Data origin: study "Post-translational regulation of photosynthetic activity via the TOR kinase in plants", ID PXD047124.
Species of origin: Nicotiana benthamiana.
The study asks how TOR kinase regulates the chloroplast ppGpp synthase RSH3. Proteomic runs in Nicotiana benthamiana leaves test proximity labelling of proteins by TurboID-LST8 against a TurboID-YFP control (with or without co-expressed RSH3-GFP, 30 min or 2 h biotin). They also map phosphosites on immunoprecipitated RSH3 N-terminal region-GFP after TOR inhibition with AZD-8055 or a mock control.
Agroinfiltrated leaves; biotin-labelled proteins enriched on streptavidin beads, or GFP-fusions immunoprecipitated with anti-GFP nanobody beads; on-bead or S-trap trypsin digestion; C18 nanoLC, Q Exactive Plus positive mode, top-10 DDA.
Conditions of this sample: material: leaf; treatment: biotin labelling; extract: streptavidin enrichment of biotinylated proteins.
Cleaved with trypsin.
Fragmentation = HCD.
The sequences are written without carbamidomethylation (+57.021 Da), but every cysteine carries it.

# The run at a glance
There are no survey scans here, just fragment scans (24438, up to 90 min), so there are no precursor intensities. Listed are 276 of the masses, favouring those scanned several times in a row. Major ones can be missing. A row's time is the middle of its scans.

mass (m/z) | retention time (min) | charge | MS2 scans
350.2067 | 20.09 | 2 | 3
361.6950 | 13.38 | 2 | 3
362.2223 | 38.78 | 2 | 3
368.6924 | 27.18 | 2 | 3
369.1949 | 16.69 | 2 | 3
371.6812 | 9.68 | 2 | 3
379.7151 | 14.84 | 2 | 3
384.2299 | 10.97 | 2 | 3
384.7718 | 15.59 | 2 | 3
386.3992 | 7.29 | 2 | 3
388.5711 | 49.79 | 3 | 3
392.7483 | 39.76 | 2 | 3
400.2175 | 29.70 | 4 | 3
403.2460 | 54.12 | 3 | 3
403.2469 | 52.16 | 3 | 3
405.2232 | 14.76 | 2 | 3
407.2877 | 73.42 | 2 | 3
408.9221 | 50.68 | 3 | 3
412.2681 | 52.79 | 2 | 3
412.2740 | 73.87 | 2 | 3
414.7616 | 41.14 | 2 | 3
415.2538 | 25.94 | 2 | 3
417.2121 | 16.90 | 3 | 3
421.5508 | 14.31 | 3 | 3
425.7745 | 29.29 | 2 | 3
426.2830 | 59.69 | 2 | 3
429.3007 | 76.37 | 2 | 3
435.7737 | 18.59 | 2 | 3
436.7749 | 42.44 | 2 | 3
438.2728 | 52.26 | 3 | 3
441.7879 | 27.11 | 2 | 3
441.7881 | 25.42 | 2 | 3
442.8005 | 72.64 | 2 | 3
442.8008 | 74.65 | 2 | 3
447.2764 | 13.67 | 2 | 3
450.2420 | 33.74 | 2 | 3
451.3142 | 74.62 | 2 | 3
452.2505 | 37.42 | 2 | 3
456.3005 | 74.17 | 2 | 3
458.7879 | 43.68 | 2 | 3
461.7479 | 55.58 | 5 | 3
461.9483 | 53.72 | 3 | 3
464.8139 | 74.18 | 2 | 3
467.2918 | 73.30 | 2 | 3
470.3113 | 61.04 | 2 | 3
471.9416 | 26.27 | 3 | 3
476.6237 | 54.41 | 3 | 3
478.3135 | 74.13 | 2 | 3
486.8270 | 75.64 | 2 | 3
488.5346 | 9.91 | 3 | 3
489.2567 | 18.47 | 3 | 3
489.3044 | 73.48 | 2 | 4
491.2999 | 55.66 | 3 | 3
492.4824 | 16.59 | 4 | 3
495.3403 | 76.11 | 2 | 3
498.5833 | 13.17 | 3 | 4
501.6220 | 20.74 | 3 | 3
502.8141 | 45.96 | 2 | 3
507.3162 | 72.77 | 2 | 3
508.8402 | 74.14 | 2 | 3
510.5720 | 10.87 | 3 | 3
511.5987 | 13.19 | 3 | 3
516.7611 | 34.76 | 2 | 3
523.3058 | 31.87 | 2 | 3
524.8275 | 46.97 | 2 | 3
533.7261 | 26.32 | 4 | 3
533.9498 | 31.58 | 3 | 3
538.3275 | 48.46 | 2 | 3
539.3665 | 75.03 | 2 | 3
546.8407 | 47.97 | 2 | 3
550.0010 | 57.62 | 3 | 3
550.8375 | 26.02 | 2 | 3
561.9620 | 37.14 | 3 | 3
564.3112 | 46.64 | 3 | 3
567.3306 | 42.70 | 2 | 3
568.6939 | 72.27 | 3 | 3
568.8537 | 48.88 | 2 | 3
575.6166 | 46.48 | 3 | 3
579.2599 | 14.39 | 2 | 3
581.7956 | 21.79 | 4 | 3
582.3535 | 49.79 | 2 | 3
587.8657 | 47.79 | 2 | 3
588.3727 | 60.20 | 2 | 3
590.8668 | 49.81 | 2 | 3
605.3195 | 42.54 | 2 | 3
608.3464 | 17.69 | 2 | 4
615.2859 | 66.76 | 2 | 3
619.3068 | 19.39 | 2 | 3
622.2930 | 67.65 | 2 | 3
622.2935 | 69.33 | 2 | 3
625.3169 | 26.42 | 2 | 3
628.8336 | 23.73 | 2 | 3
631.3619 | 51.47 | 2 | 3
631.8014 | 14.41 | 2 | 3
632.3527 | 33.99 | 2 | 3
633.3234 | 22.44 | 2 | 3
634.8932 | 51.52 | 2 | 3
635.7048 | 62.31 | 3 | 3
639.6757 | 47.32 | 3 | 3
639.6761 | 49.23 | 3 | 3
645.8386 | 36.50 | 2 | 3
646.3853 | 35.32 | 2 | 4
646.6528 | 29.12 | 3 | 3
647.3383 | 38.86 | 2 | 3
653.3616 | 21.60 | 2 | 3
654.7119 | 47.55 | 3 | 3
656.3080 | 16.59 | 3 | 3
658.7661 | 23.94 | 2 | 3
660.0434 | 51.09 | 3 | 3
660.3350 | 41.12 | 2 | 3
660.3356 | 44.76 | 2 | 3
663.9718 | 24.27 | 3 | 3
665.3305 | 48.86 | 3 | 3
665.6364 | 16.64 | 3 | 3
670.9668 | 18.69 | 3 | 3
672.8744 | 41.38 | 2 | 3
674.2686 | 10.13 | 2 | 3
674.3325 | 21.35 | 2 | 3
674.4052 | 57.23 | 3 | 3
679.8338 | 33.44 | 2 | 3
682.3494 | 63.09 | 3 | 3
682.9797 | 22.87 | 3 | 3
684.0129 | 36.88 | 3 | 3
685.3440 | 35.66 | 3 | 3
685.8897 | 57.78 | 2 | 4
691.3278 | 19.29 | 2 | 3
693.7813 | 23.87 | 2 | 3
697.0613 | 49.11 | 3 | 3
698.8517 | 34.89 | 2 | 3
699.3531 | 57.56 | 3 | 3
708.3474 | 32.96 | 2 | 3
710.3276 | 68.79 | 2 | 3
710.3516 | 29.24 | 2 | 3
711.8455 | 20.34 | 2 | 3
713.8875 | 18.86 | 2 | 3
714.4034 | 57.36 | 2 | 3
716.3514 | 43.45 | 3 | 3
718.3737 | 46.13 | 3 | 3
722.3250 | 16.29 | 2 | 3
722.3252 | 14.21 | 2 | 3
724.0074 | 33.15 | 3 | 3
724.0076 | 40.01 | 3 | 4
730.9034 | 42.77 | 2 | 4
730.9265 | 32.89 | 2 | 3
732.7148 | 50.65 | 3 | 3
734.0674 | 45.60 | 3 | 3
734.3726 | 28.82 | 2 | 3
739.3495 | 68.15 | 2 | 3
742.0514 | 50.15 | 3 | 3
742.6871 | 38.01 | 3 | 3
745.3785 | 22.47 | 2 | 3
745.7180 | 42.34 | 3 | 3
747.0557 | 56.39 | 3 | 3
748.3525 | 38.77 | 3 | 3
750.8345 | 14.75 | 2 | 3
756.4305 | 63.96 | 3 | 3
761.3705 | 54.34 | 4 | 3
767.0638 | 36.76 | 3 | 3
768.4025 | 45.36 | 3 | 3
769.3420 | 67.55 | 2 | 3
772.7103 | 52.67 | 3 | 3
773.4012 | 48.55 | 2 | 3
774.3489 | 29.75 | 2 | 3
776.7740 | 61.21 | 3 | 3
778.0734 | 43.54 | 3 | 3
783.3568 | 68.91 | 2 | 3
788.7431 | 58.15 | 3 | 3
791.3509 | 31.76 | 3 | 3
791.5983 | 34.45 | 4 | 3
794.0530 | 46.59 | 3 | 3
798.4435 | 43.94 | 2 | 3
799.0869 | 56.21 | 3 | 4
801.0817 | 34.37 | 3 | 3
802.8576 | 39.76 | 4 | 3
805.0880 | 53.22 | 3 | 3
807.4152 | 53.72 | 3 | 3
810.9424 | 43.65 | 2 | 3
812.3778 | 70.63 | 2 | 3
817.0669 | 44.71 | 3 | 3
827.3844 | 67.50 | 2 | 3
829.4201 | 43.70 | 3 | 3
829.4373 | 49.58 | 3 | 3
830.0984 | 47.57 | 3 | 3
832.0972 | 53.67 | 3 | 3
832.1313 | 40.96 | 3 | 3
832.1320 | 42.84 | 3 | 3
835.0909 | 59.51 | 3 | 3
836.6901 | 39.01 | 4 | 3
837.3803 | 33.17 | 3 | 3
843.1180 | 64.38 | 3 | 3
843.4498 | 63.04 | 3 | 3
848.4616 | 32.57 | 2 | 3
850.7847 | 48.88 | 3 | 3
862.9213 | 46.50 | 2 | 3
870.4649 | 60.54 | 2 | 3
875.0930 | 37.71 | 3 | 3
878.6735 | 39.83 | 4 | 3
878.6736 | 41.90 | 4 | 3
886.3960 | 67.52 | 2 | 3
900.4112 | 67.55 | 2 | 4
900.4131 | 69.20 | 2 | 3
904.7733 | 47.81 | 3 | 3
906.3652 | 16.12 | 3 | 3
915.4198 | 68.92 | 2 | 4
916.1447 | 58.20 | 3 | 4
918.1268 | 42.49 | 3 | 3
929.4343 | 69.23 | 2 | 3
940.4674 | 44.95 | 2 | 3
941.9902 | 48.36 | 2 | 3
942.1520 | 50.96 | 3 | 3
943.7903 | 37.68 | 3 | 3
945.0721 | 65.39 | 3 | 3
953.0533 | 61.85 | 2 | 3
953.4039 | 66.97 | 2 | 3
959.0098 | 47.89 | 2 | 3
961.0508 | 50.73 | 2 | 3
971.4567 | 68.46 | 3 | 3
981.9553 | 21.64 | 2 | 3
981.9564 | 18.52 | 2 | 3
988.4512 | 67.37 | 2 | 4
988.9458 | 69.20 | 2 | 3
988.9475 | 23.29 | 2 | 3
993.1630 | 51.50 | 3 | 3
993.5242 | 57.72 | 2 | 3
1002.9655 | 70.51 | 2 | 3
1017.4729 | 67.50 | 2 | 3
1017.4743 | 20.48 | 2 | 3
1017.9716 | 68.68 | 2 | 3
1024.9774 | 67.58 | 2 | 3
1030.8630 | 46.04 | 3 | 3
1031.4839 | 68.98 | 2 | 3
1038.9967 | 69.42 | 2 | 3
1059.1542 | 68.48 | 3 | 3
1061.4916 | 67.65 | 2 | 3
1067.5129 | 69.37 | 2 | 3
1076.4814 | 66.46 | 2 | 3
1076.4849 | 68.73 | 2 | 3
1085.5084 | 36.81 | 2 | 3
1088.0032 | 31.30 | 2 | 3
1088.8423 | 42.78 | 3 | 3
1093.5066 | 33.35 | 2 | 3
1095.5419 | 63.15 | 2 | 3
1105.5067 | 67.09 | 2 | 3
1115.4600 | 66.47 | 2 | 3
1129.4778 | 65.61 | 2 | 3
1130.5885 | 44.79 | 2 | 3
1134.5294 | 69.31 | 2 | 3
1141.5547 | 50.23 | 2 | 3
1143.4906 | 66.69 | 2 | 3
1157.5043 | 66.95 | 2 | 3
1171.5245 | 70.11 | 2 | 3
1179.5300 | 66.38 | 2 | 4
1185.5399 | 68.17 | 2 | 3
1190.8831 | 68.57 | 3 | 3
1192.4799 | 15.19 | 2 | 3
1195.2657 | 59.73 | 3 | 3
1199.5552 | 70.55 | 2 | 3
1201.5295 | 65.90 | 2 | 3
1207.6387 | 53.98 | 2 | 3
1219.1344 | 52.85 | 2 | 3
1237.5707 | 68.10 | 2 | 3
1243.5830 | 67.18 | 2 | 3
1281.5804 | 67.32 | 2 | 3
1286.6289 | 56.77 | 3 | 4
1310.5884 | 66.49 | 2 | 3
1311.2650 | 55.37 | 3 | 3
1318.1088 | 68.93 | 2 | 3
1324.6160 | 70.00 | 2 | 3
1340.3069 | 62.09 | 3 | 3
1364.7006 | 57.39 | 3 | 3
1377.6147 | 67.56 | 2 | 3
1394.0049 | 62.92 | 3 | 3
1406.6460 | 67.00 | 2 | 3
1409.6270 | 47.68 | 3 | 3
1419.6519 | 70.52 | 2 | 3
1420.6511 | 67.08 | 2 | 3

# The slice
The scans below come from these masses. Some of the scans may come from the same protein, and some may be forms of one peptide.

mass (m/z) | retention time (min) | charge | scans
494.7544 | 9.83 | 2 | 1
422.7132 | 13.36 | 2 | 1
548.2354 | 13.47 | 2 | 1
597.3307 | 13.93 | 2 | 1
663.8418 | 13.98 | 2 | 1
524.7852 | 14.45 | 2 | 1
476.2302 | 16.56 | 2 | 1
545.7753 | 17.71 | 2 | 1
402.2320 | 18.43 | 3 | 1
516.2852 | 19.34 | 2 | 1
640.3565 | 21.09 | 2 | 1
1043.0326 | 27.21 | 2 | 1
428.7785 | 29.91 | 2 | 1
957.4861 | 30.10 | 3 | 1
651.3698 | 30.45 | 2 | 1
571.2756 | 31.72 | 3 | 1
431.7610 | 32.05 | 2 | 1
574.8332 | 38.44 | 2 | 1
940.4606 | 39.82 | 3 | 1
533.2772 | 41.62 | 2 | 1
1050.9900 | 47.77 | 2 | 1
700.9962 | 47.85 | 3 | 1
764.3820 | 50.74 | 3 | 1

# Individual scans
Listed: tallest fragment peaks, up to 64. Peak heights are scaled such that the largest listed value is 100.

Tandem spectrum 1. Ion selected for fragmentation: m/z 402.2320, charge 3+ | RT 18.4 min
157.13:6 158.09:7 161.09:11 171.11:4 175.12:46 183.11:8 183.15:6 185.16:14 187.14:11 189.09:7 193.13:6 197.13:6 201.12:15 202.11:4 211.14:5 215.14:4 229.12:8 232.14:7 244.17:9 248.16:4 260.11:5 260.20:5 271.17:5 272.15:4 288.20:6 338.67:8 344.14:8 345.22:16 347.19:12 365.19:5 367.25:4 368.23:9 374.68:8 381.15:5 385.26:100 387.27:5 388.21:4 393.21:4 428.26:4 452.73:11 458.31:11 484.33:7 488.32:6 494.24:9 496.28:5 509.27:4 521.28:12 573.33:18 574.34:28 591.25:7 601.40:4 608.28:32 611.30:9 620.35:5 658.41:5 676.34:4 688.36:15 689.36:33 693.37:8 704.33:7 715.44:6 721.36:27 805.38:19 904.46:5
Suggested sequence: LNHENLVPLR
Estimated confidence: secure
From: Probable inactive receptor kinase RLK902 (LOC104243713, A0A1U7Y286, Nicotiana sylvestris)
Peak identities: y1 = 175.12 | y2 = 288.20 | y3 = 385.26 | y3^2 = 193.13 | y4 = 484.33 | b3 = 365.19 | b4 = 494.24 | b5 = 608.28 | b6 = 721.36 | y1-17 = 158.09 | y2-17 = 271.17 | y3-18 = 367.25 | y3-17 = 368.23 | b5-17 = 591.25 | b6-17 = 704.33 | a6 = 693.37 | int. PL-28 = 183.15 | int. VP = 197.13 | int. PL = 211.14 | int. NHE = 381.15
Probable second peptide in the scan: STLVGHDTFTK [z=3] - b2 = 189.09 | y2 = 248.16 | y4 = 496.28 | y5 = 611.30 | y7 = 805.38 | y8 = 904.46

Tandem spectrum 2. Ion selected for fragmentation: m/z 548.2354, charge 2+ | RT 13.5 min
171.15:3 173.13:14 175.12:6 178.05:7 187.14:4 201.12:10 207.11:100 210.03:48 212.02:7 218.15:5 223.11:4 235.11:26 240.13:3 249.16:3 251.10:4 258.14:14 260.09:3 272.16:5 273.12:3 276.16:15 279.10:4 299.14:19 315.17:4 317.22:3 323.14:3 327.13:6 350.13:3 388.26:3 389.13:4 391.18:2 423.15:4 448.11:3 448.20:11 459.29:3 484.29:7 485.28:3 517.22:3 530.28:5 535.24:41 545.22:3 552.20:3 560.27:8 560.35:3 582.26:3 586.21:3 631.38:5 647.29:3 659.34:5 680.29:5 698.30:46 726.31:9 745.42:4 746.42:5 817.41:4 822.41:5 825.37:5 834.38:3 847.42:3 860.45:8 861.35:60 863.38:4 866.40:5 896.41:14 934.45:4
Suggested sequence: AYYYSGDEK
Estimated confidence: secure
From: Probable inactive receptor kinase RLK902 (LOC104243713, A0A1U7Y286, Nicotiana sylvestris)
Peak identities: y2 = 276.16 | y3 = 391.18 | y4 = 448.20 | y5 = 535.24 | y6 = 698.30 | b2 = 235.11 | y2-18 = 258.14 | y5-18 = 517.22 | y6-18 = 680.29 | a2 = 207.11 | int. YS-28 = 223.11 | int. YS = 251.10 | int. SGD = 260.09 | int. YY-28 = 299.14 | int. YY = 327.13 | int. SGDE = 389.13 | int. YSGD = 423.15

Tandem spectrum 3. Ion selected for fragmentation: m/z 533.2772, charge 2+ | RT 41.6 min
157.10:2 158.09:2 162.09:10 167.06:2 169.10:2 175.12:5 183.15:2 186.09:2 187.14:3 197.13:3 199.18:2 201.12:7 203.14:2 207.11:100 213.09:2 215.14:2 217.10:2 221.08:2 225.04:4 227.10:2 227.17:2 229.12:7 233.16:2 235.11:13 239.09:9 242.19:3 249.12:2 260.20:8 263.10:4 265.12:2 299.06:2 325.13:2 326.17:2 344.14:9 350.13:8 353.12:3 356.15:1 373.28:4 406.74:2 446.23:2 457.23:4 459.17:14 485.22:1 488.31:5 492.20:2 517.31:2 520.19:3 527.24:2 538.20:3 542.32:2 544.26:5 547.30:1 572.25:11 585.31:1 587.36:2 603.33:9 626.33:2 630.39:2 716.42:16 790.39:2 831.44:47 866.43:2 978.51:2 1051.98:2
Suggested sequence: SFDLDDLLK
Estimated confidence: secure
From: Probable inactive receptor kinase RLK902 (LOC104243713, A0A1U7Y286, Nicotiana sylvestris)
Peak identities: y2 = 260.20 | y3 = 373.28 | y4 = 488.31 | y5 = 603.33 | y6 = 716.42 | y7 = 831.44 | y8 = 978.51 | b2 = 235.11 | b3 = 350.13 | y2-18 = 242.19 | b2-18 = 217.10 | a2 = 207.11 | int. LL-28 = 199.18 | int. DL-28 = 201.12 | int. LL = 227.17 | int. DL = 229.12 | int. FD = 263.10 | int. DLD = 344.14 | int. LDDL = 457.23 | int. DLDD = 459.17

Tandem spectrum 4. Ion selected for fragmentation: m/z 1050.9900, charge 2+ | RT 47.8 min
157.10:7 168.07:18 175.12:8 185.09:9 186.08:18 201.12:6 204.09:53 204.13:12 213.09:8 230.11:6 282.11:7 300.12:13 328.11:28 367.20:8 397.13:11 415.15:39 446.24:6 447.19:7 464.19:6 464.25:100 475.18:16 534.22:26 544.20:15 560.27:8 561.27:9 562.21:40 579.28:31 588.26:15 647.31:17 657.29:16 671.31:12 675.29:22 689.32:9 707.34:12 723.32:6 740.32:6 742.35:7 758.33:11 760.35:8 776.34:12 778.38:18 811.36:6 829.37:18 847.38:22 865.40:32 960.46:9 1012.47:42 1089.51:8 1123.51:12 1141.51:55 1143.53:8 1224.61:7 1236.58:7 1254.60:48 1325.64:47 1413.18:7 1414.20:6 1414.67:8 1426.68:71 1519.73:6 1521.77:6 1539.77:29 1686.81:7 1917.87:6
Suggested sequence: SPDDFLTAIEFSAQDPYGK
Estimated confidence: secure
From: Uncharacterized protein LOC104233188 (LOC104233188, A0A1U7WY39, Nicotiana sylvestris)
Peak identities: y2 = 204.13 | y3 = 367.20 | y4 = 464.25 | y5 = 579.28 | y6 = 707.34 | y7 = 778.38 | y8 = 865.40 | y9 = 1012.47 | y10 = 1141.51 | y11 = 1254.60 | y12 = 1325.64 | y13 = 1426.68 | y14 = 1539.77 | y15 = 1686.81 | b2 = 185.09 | b3 = 300.12 | b4 = 415.15 | b5 = 562.21 | b6 = 675.29 | b7 = 776.34 | b8 = 847.38 | b9 = 960.46 | b10 = 1089.51 | b11 = 1236.58 | y4-18 = 446.24 | y5-18 = 561.27 | y6-18 = 689.32 | y7-18 = 760.35 | y10-18 = 1123.51 | y14-18 = 1521.77 | b3-18 = 282.11 | b4-18 = 397.13 | b5-18 = 544.20 | b6-18 = 657.29 | b7-18 = 758.33 | b8-18 = 829.37 | a2 = 157.10 | a5 = 534.22 | a6 = 647.31 | int. PD = 213.09 | int. PDD = 328.11 | int. PDDF = 475.18 | int. PDDFL = 588.26

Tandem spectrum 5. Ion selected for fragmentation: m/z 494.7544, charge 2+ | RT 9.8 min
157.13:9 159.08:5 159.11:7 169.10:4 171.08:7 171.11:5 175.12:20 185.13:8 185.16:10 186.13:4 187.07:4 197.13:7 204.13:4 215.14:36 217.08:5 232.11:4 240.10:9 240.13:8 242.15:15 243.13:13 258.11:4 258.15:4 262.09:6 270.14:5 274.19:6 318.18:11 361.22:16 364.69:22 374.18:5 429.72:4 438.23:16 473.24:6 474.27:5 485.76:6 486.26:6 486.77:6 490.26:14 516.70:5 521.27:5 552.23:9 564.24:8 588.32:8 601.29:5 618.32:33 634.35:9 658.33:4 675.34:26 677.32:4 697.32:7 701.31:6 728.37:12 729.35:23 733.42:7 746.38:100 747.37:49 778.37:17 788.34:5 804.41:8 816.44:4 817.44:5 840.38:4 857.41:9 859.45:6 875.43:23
Suggested sequence: LEQQESVR
Estimated confidence: secure
From: BSD domain-containing protein 1-like (LOC104220119, A0A1U7W3N8, Nicotiana sylvestris)
Peak identities: y1 = 175.12 | y2 = 274.19 | y3 = 361.22 | y4 = 490.26 | y5 = 618.32 | y6 = 746.38 | y7 = 875.43 | b2 = 243.13 | y4-17 = 473.24 | y5-17 = 601.29 | y6-18 = 728.37 | y6-17 = 729.35 | y6-18^2 = 364.69 | y7-18 = 857.41 | b6-18 = 697.32 | a2 = 215.14 | precursor-18^2 = 485.76 | int. ES = 217.08 | int. EQ-18 = 240.10 | int. EQ = 258.11 | precursor-18^2 M+1 = 486.26

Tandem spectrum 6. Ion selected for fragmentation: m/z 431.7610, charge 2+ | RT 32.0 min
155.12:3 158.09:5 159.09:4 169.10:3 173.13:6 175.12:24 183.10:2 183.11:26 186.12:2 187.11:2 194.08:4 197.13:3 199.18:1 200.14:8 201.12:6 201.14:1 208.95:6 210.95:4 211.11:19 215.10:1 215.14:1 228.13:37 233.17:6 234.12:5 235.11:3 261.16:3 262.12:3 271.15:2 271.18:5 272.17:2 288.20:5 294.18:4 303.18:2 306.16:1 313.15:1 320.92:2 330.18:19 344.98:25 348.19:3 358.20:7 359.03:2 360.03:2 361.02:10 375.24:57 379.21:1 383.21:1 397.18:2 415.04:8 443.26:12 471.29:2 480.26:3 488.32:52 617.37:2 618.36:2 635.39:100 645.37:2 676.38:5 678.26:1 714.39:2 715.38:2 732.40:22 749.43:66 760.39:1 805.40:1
Suggested sequence: LNFLSLR
Estimated confidence: secure
From: Probable inactive receptor kinase RLK902 (LOC104243713, A0A1U7Y286, Nicotiana sylvestris)
Peak identities: y1 = 175.12 | y2 = 288.20 | y3 = 375.24 | y4 = 488.32 | y5 = 635.39 | y6 = 749.43 | b2 = 228.13 | y1-17 = 158.09 | y2-17 = 271.18 | y4-17 = 471.29 | y5-18 = 617.37 | y5-17 = 618.36 | y6-17 = 732.40 | b2-17 = 211.11 | a2 = 200.14 | int. LS-28 = 173.13 | int. LS-18 = 183.11 | int. LS = 201.12 | int. FL-28 = 233.17 | int. NF-28 = 234.12 | int. FL = 261.16 | int. NF = 262.12 | int. FLS-18 = 330.18 | int. FLS = 348.19 | a2 M+1 = 201.14

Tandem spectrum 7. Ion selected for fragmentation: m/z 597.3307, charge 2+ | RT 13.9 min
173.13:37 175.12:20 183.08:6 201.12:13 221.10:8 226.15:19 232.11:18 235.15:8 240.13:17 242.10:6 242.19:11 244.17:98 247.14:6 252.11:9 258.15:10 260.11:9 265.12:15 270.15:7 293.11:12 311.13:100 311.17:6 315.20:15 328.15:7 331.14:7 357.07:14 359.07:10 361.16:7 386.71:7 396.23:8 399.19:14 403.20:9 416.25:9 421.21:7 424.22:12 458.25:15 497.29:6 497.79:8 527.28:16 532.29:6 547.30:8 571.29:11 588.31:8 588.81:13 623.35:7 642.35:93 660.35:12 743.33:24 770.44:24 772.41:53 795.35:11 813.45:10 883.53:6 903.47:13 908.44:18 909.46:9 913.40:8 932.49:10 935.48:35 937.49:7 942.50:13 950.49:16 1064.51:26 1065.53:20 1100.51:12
Suggested sequence: [Gln->pyro-Glu]-QAQLKPETAPK
Estimated confidence: secure
From: Cyanate hydratase (LOC104230366, A0A1U7X3L0, Nicotiana sylvestris)
Peak identities: y2 = 244.17 | y3 = 315.20 | y4 = 416.25 | y6 = 642.35 | y7 = 770.44 | y8 = 883.53 | b2 = 183.08 | b3 = 311.13 | b4 = 424.22 | b9 = 950.49 | y2-18 = 226.15 | y5-18 = 527.28 | y9-18^2 = 497.29 | y9-17^2 = 497.79 | b9-18 = 932.49 | int. LK = 242.19 | int. TAP = 270.15 | int. PET = 328.15

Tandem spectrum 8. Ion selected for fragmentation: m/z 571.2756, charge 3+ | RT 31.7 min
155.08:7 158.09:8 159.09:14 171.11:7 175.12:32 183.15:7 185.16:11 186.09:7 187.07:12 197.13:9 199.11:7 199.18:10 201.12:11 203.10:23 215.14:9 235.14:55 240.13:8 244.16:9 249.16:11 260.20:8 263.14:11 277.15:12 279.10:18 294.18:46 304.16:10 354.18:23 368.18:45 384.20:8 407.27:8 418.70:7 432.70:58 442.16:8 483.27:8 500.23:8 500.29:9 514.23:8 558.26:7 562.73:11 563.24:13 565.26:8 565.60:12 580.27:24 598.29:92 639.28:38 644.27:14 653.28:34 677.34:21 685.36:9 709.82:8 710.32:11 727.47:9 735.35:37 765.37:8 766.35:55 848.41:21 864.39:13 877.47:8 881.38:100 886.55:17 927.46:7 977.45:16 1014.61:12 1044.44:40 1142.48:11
Suggested sequence: [Acetyl]-ANRVDHEYDYLFK
Estimated confidence: secure
From: Ras-related protein Rab11A (LOC104242409, A0A1U7XXW0, Nicotiana sylvestris)
Peak identities: y2 = 294.18 | y3 = 407.27 | y5 = 685.36 | y6 = 848.41 | y7 = 977.45 | b3 = 384.20 | b4 = 483.27 | b5 = 598.29 | b6 = 735.35 | b6^2 = 368.18 | b7 = 864.39 | b7^2 = 432.70 | b8^2 = 514.23 | b9 = 1142.48 | b10^2 = 653.28 | b11^2 = 709.82 | y2-17 = 277.15 | b9-18^2 = 562.73 | b10-18^2 = 644.27 | precursor-18^3 = 565.26 | precursor-17^3 = 565.60 | int. YD = 279.10 | int. YDY = 442.16 | b11^2 M+1 = 710.32
Probable second peptide in the scan: VYDWFEER [z=2] - y1 = 175.12 | b2 = 263.14 | y2 = 304.16 | y4 = 580.27 | y5 = 766.35 | y6 = 881.38 | y7 = 1044.44

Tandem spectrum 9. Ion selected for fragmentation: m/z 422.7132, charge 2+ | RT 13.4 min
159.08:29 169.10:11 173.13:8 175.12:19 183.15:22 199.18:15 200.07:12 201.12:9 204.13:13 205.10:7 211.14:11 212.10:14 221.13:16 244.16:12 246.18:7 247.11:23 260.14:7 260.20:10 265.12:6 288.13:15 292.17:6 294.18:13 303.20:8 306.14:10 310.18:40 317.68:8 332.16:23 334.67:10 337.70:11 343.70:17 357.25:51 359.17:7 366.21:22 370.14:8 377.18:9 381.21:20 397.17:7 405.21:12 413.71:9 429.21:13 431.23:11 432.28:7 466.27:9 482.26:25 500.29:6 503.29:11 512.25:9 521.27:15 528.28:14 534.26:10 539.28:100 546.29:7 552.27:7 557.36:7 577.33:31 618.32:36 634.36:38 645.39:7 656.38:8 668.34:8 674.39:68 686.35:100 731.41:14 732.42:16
Suggested sequence: GTFGTAYK
Estimated confidence: secure
From: Probable inactive receptor kinase RLK902 (LOC104243713, A0A1U7Y286, Nicotiana sylvestris)
Peak identities: y2 = 310.18 | y3 = 381.21 | y4 = 482.26 | y5 = 539.28 | y6 = 686.35 | b2 = 159.08 | b3 = 306.14 | y2-18 = 292.17 | y5-18 = 521.27 | y6-18 = 668.34 | y6-18^2 = 334.67 | b3-18 = 288.13 | precursor-18^2 = 413.71 | int. FGTA = 377.18

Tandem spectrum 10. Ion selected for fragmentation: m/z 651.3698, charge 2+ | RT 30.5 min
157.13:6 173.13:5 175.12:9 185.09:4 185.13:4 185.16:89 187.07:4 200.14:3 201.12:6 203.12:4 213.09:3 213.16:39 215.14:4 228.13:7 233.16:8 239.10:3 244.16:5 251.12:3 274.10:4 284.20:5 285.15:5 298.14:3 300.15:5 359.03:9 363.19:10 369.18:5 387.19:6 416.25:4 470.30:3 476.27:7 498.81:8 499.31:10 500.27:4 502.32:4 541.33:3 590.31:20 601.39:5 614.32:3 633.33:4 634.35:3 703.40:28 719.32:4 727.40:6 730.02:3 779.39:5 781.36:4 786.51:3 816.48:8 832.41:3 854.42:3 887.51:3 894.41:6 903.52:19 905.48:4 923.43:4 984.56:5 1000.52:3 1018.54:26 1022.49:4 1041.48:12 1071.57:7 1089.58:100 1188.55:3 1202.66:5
Suggested sequence: VIADSIINLSEK
Estimated confidence: secure
From: histone deacetylase (LOC104248866, A0A1U7YNG0, Nicotiana sylvestris)
Peak identities: y3 = 363.19 | y4 = 476.27 | y5 = 590.31 | y6 = 703.40 | y7 = 816.48 | y8 = 903.52 | y9 = 1018.54 | y10 = 1089.58 | y11 = 1202.66 | b2 = 213.16 | b3 = 284.20 | y9-18 = 1000.52 | y10-18 = 1071.57 | a2 = 185.16 | int. IA-28 = 157.13 | int. SI-28 = 173.13 | int. IA = 185.13 | int. AD = 187.07 | int. IN-28 = 200.14 | int. SI = 201.12 | int. IN = 228.13 | int. ADS = 274.10 | int. IAD = 300.15 | int. IADS = 387.19

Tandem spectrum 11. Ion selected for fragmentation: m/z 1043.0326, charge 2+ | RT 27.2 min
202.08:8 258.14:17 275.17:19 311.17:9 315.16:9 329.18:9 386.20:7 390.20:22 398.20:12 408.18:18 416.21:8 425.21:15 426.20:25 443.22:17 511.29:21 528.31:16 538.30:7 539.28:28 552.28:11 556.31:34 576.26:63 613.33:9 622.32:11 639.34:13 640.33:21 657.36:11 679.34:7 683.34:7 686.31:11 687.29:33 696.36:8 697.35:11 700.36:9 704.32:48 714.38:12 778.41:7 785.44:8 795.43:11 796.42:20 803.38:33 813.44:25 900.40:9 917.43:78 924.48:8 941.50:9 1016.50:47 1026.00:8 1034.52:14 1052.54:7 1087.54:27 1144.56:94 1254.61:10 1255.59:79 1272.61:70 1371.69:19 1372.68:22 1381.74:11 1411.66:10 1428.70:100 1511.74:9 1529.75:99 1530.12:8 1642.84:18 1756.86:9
Suggested sequence: AGISNLTGVQGAVNVQGEDQK
Estimated confidence: favoured
Peak identities: y2 = 275.17 | y3 = 390.20 | y5 = 576.26 | y6 = 704.32 | y7 = 803.38 | y8 = 917.43 | y9 = 1016.50 | y10 = 1087.54 | y11 = 1144.56 | y12 = 1272.61 | y13 = 1371.69 | y14 = 1428.70 | y15 = 1529.75 | y16 = 1642.84 | y17 = 1756.86 | b4 = 329.18 | b5 = 443.22 | b6 = 556.31 | b7 = 657.36 | b8 = 714.38 | b9 = 813.44 | b10 = 941.50 | b15 = 1381.74 | y2-17 = 258.14 | y6-18 = 686.31 | y6-17 = 687.29 | y8-17 = 900.40 | y12-18 = 1254.61 | y12-17 = 1255.59 | y15-18 = 1511.74 | b4-18 = 311.17 | b5-18 = 425.21 | b5-17 = 426.20 | b6-18 = 538.30 | b6-17 = 539.28 | b7-18 = 639.34 | b7-17 = 640.33 | b8-18 = 696.36 | b8-17 = 697.35 | b9-18 = 795.43 | b9-17 = 796.42 | b10-17 = 924.48 | b12-17 = 1052.54 | a6 = 528.31 | precursor-17^2 = 1034.52 | int. SN = 202.08 | int. ISN = 315.16 | int. NLTG = 386.20 | int. SNLT = 416.21 | y13 M+1 = 1372.68

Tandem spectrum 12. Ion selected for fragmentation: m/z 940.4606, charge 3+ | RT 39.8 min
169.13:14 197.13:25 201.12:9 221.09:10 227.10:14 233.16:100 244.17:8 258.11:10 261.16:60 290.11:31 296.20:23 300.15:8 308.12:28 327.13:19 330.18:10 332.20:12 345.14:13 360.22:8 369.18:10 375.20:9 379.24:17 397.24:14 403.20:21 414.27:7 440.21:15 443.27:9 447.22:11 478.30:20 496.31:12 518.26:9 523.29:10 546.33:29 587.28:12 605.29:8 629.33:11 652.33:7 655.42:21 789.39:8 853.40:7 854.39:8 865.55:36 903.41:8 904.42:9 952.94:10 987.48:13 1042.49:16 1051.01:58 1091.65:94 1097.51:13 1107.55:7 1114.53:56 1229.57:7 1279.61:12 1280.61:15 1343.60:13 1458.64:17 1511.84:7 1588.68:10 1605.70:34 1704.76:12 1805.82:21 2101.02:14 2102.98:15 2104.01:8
Suggested sequence: FIADASIPVVTVFDNDPNNHEYVNK at M+1
Estimated confidence: secure
From: Protein disulfide-isomerase (PDI2, A0A9E7VCB0, Nicotiana benthamiana)
Peak identities: y3 = 360.22 | y4 = 523.29 | y5 = 652.33 | y6 = 789.39 | y9 = 1114.53 | y10 = 1229.57 | y11 = 1343.60 | y12 = 1458.64 | y13 = 1605.70 | y14 = 1704.76 | y15 = 1805.82 | y15^2 = 903.41 | y16^2 = 952.94 | y18 = 2101.02 | y18^2 = 1051.01 | y19^2 = 1107.55 | b2 = 261.16 | b3 = 332.20 | b4 = 447.22 | b5 = 518.26 | b6 = 605.29 | b23^2 = 1279.61 | y9-17 = 1097.51 | y13-17 = 1588.68 | y18-17^2 = 1042.49 | b6-18 = 587.28 | a2 = 233.16 | int. PV-28 = 169.13 | int. PV = 197.13 | int. SI = 201.12 | int. ADA = 258.11 | int. PVV = 296.20 | int. IAD = 300.15 | int. NDP = 327.13 | int. ADAS = 345.14 | int. SIPV = 397.24 | int. PVVTV = 496.31

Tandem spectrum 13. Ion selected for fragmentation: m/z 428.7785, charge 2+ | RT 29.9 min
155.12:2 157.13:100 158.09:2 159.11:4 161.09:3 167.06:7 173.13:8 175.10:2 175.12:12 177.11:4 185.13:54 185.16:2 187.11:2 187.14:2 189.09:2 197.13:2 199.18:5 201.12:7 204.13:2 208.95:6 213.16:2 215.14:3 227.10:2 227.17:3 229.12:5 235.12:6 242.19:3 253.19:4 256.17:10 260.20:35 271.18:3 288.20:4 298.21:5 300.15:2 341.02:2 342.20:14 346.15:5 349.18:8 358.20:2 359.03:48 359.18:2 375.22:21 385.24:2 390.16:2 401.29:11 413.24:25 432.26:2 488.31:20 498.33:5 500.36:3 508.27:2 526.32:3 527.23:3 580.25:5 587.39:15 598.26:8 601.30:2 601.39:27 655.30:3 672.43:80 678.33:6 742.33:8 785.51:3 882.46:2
Suggested sequence: ALALIDLK
Estimated confidence: secure
From: Uncharacterized protein LOC104233188 (LOC104233188, A0A1U7WY39, Nicotiana sylvestris)
Peak identities: y2 = 260.20 | y3 = 375.22 | y4 = 488.31 | y5 = 601.39 | y6 = 672.43 | y7 = 785.51 | b2 = 185.13 | b3 = 256.17 | y2-18 = 242.19 | y3-17 = 358.20 | a2 = 157.13 | int. LI-28 = 199.18 | int. ID-28 = 201.12 | int. LI = 227.17 | int. ID = 229.12 | int. LAL = 298.21 | int. LID = 342.20 | int. ALID = 413.24
Probable second peptide in the scan: HPEYAVSVLLR [z=3] - y1 = 175.12 | b2 = 235.12 | y2 = 288.20 | y3 = 401.29 | y4 = 500.36 | b4 = 527.23 | y5 = 587.39 | b5 = 598.26

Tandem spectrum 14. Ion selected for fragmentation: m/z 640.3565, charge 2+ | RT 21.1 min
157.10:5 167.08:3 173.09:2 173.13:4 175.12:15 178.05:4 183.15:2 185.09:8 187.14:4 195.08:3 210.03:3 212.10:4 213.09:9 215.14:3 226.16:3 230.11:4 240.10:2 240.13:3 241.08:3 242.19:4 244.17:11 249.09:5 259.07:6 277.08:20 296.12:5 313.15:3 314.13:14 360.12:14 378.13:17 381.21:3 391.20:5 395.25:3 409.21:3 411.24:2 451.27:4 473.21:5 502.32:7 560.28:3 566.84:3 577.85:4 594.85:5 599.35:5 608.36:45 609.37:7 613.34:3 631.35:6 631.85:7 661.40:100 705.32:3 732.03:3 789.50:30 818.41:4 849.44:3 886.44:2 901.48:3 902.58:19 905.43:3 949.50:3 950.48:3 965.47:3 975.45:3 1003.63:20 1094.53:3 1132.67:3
Suggested sequence: M[Oxidation]ETLKPIYLR
Estimated confidence: secure
From: Uncharacterized protein LOC104233188 (LOC104233188, A0A1U7WY39, Nicotiana sylvestris)
Peak identities: y1 = 175.12 | y3 = 451.27 | y5 = 661.40 | y6 = 789.50 | y6^2 = 395.25 | y7 = 902.58 | y8 = 1003.63 | y8^2 = 502.32 | y9 = 1132.67 | y9^2 = 566.84 | b2 = 277.08 | b3 = 378.13 | b2-64 = 213.09 | b2-18 = 259.07 | b3-64 = 314.13 | b3-18 = 360.12 | b4-18 = 473.21 | a2 = 249.09 | precursor-64^2 = 608.36 | precursor-18^2 = 631.35 | precursor-17^2 = 631.85 | int. TL-28 = 187.14 | int. TL = 215.14 | int. KP = 226.16 | int. LK = 242.19

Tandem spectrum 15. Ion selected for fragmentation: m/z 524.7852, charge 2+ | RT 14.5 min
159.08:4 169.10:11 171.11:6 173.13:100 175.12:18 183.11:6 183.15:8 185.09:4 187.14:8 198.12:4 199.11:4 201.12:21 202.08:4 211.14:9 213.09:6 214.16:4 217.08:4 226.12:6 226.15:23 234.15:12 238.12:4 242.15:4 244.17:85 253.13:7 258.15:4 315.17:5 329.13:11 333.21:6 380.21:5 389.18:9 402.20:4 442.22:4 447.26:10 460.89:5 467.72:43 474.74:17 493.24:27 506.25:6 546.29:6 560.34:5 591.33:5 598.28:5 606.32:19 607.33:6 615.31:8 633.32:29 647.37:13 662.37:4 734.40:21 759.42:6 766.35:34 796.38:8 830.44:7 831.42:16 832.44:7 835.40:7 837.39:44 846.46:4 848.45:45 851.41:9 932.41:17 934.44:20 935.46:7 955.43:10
Suggested sequence: SLNSSLNVSK
Estimated confidence: secure
From: histone deacetylase (LOC104248866, A0A1U7YNG0, Nicotiana sylvestris)
Peak identities: y2 = 234.15 | y3 = 333.21 | y4 = 447.26 | y5 = 560.34 | y6 = 647.37 | y7 = 734.40 | y8 = 848.45 | b2 = 201.12 | b3 = 315.17 | b4 = 402.20 | y8-18 = 830.44 | y8-17 = 831.42 | b2-18 = 183.11 | a2 = 173.13
Probable second peptide in the scan: LPACLGSSSR [z=2] - y1 = 175.12 | b2 = 211.14 | b4 = 442.22 | y5 = 493.24 | y6 = 606.32 | y7 = 766.35 | y8 = 837.39 | y9 = 934.44

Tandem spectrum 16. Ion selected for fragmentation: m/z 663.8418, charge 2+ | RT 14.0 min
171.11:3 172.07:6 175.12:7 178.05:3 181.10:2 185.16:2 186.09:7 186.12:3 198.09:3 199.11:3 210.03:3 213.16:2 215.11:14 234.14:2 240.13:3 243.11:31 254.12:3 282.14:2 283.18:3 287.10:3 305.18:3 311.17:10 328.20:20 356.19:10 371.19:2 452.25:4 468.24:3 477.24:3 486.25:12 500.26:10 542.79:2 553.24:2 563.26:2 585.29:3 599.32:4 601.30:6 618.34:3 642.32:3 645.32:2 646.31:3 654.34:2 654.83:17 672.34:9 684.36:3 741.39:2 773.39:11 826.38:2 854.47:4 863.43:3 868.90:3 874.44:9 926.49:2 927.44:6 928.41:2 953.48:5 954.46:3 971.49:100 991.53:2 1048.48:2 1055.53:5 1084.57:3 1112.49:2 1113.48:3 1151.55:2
Suggested sequence: GGGALPTTATPNGGR
Estimated confidence: secure
From: xyloglucan 6-xylosyltransferase (LOC104213386, A0A1U7VH62, Nicotiana sylvestris)
Peak identities: y1 = 175.12 | y5 = 500.26 | y6 = 601.30 | y7 = 672.34 | y8 = 773.39 | y9 = 874.44 | y10 = 971.49 | y10^2 = 486.25 | y11 = 1084.57 | y11^2 = 542.79 | b3 = 172.07 | b4 = 243.11 | b5 = 356.19 | y2-17 = 215.11 | y7-18 = 654.34 | y10-18 = 953.48 | y10-17 = 954.46 | y10-18^2 = 477.24 | a5 = 328.20 | int. PT-28 = 171.11 | int. PT-18 = 181.10 | int. GGA = 186.09 | int. PT = 199.11 | int. PTTA = 371.19

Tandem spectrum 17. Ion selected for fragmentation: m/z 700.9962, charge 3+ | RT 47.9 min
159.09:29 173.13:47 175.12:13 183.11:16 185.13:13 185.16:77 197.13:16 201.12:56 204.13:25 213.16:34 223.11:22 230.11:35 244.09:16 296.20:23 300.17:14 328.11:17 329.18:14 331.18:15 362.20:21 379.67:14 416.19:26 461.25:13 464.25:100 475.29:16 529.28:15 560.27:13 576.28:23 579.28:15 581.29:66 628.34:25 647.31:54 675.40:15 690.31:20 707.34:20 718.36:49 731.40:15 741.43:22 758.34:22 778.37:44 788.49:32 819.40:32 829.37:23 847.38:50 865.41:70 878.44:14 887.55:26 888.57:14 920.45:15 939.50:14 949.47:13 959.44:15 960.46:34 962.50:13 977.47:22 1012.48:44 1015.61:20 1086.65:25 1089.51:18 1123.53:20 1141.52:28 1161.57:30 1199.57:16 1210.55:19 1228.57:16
The same neutral mass as scan 4, at another charge and at about the same time. The peaks in common include that scan's y2, y4, y5, y6, y7, y8, y9 and y10.
Suggested sequence: SPDDFLTAIEFSAQDPYGK
Estimated confidence: secure
From: Uncharacterized protein LOC104233188 (LOC104233188, A0A1U7WY39, Nicotiana sylvestris)
Peak identities: y2 = 204.13 | y4 = 464.25 | y5 = 579.28 | y6 = 707.34 | y7 = 778.37 | y8 = 865.41 | y9 = 1012.48 | y10 = 1141.52 | b8 = 847.38 | b9 = 960.46 | b10 = 1089.51 | y6-17 = 690.31 | b7-18 = 758.34 | b8-18 = 829.37 | int. PDD = 328.11
Probable second peptide in the scan: LSIAQVLTVISQK [z=2] - b2 = 201.12 | y3 = 362.20 | y4 = 475.29 | y6 = 675.40 | y7 = 788.49 | y8 = 887.55 | y9 = 1015.61 | y10 = 1086.65

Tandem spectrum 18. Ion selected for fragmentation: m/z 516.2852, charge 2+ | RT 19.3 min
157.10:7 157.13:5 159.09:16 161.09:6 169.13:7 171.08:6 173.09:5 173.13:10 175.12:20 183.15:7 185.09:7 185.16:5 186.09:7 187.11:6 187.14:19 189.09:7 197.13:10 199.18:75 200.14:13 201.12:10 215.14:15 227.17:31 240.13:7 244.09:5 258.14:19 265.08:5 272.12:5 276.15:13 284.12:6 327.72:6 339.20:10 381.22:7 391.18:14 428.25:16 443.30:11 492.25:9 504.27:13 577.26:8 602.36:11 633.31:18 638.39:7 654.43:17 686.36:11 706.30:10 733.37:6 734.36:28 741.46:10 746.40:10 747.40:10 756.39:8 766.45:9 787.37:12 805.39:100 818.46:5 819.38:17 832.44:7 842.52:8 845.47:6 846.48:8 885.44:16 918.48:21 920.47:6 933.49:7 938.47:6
Suggested sequence: LLATELDEK
Estimated confidence: secure
From: UDP-galactose transporter 2-like (LOC104244265, A0A1U7Y7P1, Nicotiana sylvestris)
Peak identities: y2 = 276.15 | y3 = 391.18 | y4 = 504.27 | y5 = 633.31 | y6 = 734.36 | y7 = 805.39 | y8 = 918.48 | b2 = 227.17 | y2-18 = 258.14 | y7-18 = 787.37 | a2 = 199.18 | int. AT = 173.09

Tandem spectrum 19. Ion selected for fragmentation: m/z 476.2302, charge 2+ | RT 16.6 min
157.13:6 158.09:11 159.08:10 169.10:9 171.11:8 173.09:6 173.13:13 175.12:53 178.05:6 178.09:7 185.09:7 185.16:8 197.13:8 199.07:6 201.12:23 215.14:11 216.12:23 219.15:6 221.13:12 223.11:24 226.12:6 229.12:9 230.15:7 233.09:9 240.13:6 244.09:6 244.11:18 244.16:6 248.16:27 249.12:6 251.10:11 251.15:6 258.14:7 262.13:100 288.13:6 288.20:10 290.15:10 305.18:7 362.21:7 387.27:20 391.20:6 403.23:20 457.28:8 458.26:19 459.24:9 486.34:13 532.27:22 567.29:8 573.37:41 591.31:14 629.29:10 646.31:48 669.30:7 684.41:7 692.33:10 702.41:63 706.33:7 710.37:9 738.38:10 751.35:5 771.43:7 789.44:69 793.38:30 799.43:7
Suggested sequence: GTFNELDR
Estimated confidence: secure
From: CSC1-like protein ERD4 (LOC104230485, A0A1U7WNU7, Nicotiana sylvestris)
Peak identities: y1 = 175.12 | y2 = 290.15 | y3 = 403.23 | y4 = 532.27 | y5 = 646.31 | y6 = 793.38 | b2 = 159.08 | y1-17 = 158.09 | y5-17 = 629.29 | b3-18 = 288.13
Probable second peptide in the scan: YSESVVIR [z=2] - b2 = 251.10 | y2 = 288.20 | y3 = 387.27 | y4 = 486.34 | y5 = 573.37 | y6 = 702.41 | y7 = 789.44

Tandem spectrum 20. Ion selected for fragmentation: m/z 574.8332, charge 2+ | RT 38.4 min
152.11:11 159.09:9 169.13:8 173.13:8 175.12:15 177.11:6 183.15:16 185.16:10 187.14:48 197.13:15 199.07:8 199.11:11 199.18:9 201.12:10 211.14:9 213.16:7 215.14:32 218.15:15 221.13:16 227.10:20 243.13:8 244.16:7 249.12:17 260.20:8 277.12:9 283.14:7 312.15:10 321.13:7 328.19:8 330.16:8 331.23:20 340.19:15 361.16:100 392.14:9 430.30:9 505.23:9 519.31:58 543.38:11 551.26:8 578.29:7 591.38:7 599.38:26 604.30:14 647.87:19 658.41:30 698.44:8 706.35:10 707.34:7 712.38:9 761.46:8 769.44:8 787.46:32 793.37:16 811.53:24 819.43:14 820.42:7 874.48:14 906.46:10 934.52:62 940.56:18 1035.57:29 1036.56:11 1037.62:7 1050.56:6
Suggested sequence: LTFEDLVIAK
Estimated confidence: secure
From: Uncharacterized protein LOC104211902 (LOC104211902, A0A1U7V309, Nicotiana sylvestris)
Peak identities: y2 = 218.15 | y3 = 331.23 | y4 = 430.30 | y5 = 543.38 | y6 = 658.41 | y7 = 787.46 | y8 = 934.52 | y9 = 1035.57 | b2 = 215.14 | y2-17 = 201.12 | y7-18 = 769.44 | b2-18 = 197.13 | a2 = 187.14 | int. DLV = 328.19 | int. FED = 392.14 | int. FEDL = 505.23

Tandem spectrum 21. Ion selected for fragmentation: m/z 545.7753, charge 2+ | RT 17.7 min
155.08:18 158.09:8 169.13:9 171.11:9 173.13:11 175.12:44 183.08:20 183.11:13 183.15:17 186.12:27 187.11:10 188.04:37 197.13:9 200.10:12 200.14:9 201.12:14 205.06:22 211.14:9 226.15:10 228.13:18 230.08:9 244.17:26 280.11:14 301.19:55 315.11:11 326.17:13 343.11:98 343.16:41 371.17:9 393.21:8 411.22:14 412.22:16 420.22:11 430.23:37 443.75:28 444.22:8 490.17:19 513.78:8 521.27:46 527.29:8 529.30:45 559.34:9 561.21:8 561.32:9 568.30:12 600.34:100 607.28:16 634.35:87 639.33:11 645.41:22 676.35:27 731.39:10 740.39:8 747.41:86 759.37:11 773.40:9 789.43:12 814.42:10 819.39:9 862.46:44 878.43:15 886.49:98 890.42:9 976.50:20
Suggested sequence: GM[Oxidation]PLDLEATK
Estimated confidence: probable
From: Uncharacterized protein LOC104233188 (LOC104233188, A0A1U7WY39, Nicotiana sylvestris)
Peak identities: y5 = 561.32 | y6 = 676.35 | y7 = 789.43 | y8 = 886.49 | y8^2 = 443.75 | b2 = 205.06 | y3-18 = 301.19 | y4-18 = 430.23 | precursor-64^2 = 513.78

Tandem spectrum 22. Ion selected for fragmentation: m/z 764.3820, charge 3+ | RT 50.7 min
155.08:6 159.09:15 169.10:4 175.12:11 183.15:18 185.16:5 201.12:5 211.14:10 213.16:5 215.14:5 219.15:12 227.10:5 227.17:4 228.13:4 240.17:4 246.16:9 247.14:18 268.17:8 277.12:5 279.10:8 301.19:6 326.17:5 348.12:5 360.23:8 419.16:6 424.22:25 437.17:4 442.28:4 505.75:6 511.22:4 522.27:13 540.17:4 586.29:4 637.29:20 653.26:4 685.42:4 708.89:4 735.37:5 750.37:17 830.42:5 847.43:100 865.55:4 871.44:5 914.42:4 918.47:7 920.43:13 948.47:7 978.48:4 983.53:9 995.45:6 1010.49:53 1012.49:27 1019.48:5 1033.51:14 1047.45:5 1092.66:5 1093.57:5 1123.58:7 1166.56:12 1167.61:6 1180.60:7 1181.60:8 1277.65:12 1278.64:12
Suggested sequence: VFILDM[Oxidation]YNPGIYPLDFEAR at M+2
Estimated confidence: secure
From: histone deacetylase (LOC104248866, A0A1U7YNG0, Nicotiana sylvestris)
Peak identities: y1 = 175.12 | y2 = 246.16 | y4 = 522.27 | y5 = 637.29 | y6 = 750.37 | y7 = 847.43 | y7^2 = 424.22 | y8 = 1010.49 | y8^2 = 505.75 | y9 = 1123.58 | y10 = 1180.60 | y11 = 1277.65 | b2 = 247.14 | b3 = 360.23 | b6 = 735.37 | b8 = 1012.49 | b10 = 1166.56 | b8-17 = 995.45 | a2 = 219.15 | int. PG = 155.08 | int. PL-28 = 183.15 | int. PL = 211.14 | int. IL = 227.17 | int. PGI = 268.17 | int. FE = 277.12 | int. PLD = 326.17 | int. DM[Oxidation]YN = 540.17 | y10 M+1 = 1181.60

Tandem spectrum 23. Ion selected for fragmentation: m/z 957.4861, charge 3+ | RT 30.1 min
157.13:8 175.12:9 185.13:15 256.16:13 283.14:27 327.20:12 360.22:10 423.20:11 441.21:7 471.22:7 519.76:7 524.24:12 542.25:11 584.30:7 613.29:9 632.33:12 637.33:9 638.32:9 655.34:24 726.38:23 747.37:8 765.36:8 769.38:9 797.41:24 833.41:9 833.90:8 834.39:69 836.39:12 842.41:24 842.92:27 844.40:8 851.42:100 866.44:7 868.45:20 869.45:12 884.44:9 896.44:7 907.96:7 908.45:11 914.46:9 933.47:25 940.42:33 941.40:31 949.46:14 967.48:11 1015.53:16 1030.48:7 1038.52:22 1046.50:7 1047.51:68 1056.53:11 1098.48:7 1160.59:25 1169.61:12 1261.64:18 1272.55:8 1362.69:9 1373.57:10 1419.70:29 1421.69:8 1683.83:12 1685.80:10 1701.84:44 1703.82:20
Suggested sequence: ALAAQEAAASTALPGQGTTINVSDNSANVK
Estimated confidence: secure
From: Ras-related protein Rab11A (LOC104242409, A0A1U7XXW0, Nicotiana sylvestris)
Peak identities: y3 = 360.22 | y6 = 632.33 | y7 = 747.37 | y8 = 834.39 | y9 = 933.47 | y10 = 1047.51 | y11 = 1160.59 | y12 = 1261.64 | y13 = 1362.69 | y14 = 1419.70 | y17 = 1701.84 | y17^2 = 851.42 | y18^2 = 907.96 | b2 = 185.13 | b3 = 256.16 | b4 = 327.20 | b6 = 584.30 | b7 = 655.34 | b8 = 726.38 | b9 = 797.41 | b10 = 884.44 | b12 = 1056.53 | b13 = 1169.61 | y10-17 = 1030.48 | y17-18 = 1683.83 | y17-18^2 = 842.41 | y17-17^2 = 842.92 | b7-18 = 637.33 | b7-17 = 638.32 | b10-18 = 866.44 | b11-18 = 967.48 | b12-18 = 1038.52 | a2 = 157.13 | int. PGQ = 283.14 | int. PGQGT = 441.21 | int. PGQGTT = 542.25

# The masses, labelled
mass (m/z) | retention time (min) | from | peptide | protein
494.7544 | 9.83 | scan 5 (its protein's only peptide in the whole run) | LEQQESVR | BSD domain-containing protein 1-like (A0A1U7W3N8) (rests on one peptide)
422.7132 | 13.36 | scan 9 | GTFGTAYK | Probable inactive receptor kinase RLK902 (A0A1U7Y286)
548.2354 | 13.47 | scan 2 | AYYYSGDEK | Probable inactive receptor kinase RLK902 (A0A1U7Y286)
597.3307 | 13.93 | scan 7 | [Gln->pyro-Glu]-QAQLKPETAPK | Cyanate hydratase (A0A1U7X3L0)
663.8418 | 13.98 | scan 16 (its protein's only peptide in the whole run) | GGGALPTTATPNGGR | xyloglucan 6-xylosyltransferase (A0A1U7VH62) (rests on one peptide)
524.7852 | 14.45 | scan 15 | SLNSSLNVSK | histone deacetylase (A0A1U7YNG0)
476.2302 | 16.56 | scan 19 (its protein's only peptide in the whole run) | GTFNELDR | CSC1-like protein ERD4 (A0A1U7WNU7) (rests on one peptide)
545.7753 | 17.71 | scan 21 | GM[Oxidation]PLDLEATK | Uncharacterized protein LOC104233188 (A0A1U7WY39)
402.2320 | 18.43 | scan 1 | LNHENLVPLR | Probable inactive receptor kinase RLK902 (A0A1U7Y286)
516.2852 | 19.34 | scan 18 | LLATELDEK | UDP-galactose transporter 2-like (A0A1U7Y7P1)
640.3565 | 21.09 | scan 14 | M[Oxidation]ETLKPIYLR | Uncharacterized protein LOC104233188 (A0A1U7WY39)
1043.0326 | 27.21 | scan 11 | AGISNLTGVQGAVNVQGEDQK (uncertain) | -
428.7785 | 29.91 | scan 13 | ALALIDLK | Uncharacterized protein LOC104233188 (A0A1U7WY39)
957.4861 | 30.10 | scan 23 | ALAAQEAAASTALPGQGTTINVSDNSANVK | Ras-related protein Rab11A (A0A1U7XXW0)
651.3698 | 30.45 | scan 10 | VIADSIINLSEK | histone deacetylase (A0A1U7YNG0)
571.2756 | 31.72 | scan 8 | [Acetyl]-ANRVDHEYDYLFK | Ras-related protein Rab11A (A0A1U7XXW0)
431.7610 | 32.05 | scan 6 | LNFLSLR | Probable inactive receptor kinase RLK902 (A0A1U7Y286)
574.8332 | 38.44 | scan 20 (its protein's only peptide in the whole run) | LTFEDLVIAK | Uncharacterized protein LOC104211902 (A0A1U7V309) (rests on one peptide)
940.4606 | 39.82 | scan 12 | FIADASIPVVTVFDNDPNNHEYVNK at M+1 | PDI2
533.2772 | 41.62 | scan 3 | SFDLDDLLK | Probable inactive receptor kinase RLK902 (A0A1U7Y286)
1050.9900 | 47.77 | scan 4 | SPDDFLTAIEFSAQDPYGK | Uncharacterized protein LOC104233188 (A0A1U7WY39)
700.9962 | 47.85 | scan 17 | SPDDFLTAIEFSAQDPYGK | Uncharacterized protein LOC104233188 (A0A1U7WY39)
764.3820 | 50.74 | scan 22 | VFILDM[Oxidation]YNPGIYPLDFEAR at M+2 | histone deacetylase (A0A1U7YNG0)

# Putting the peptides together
- Scans 1, 2, 3, 6 and 9: 5 peptides of Probable inactive receptor kinase RLK902 (LOC104243713, A0A1U7Y286, Nicotiana sylvestris). These scans cover residues 91-97, 347-355, 364-371 and 405-423 of its 645 residues.
- Scans 4, 13, 14, 17 and 21: 4 peptides of Uncharacterized protein LOC104233188 (LOC104233188, A0A1U7WY39, Nicotiana sylvestris). These scans cover residues 448-457, 603-629 and 699-708 of its 850 residues.
- Scans 8 and 23: 2 peptides of Ras-related protein Rab11A (LOC104242409, A0A1U7XXW0, Nicotiana sylvestris). These scans cover residues 2-14 and 181-210 of its 216 residues.
- Scans 10, 15 and 22: 3 peptides of histone deacetylase (LOC104248866, A0A1U7YNG0, Nicotiana sylvestris). These scans cover residues 53-62, 168-186 and 281-292 of its 305 residues.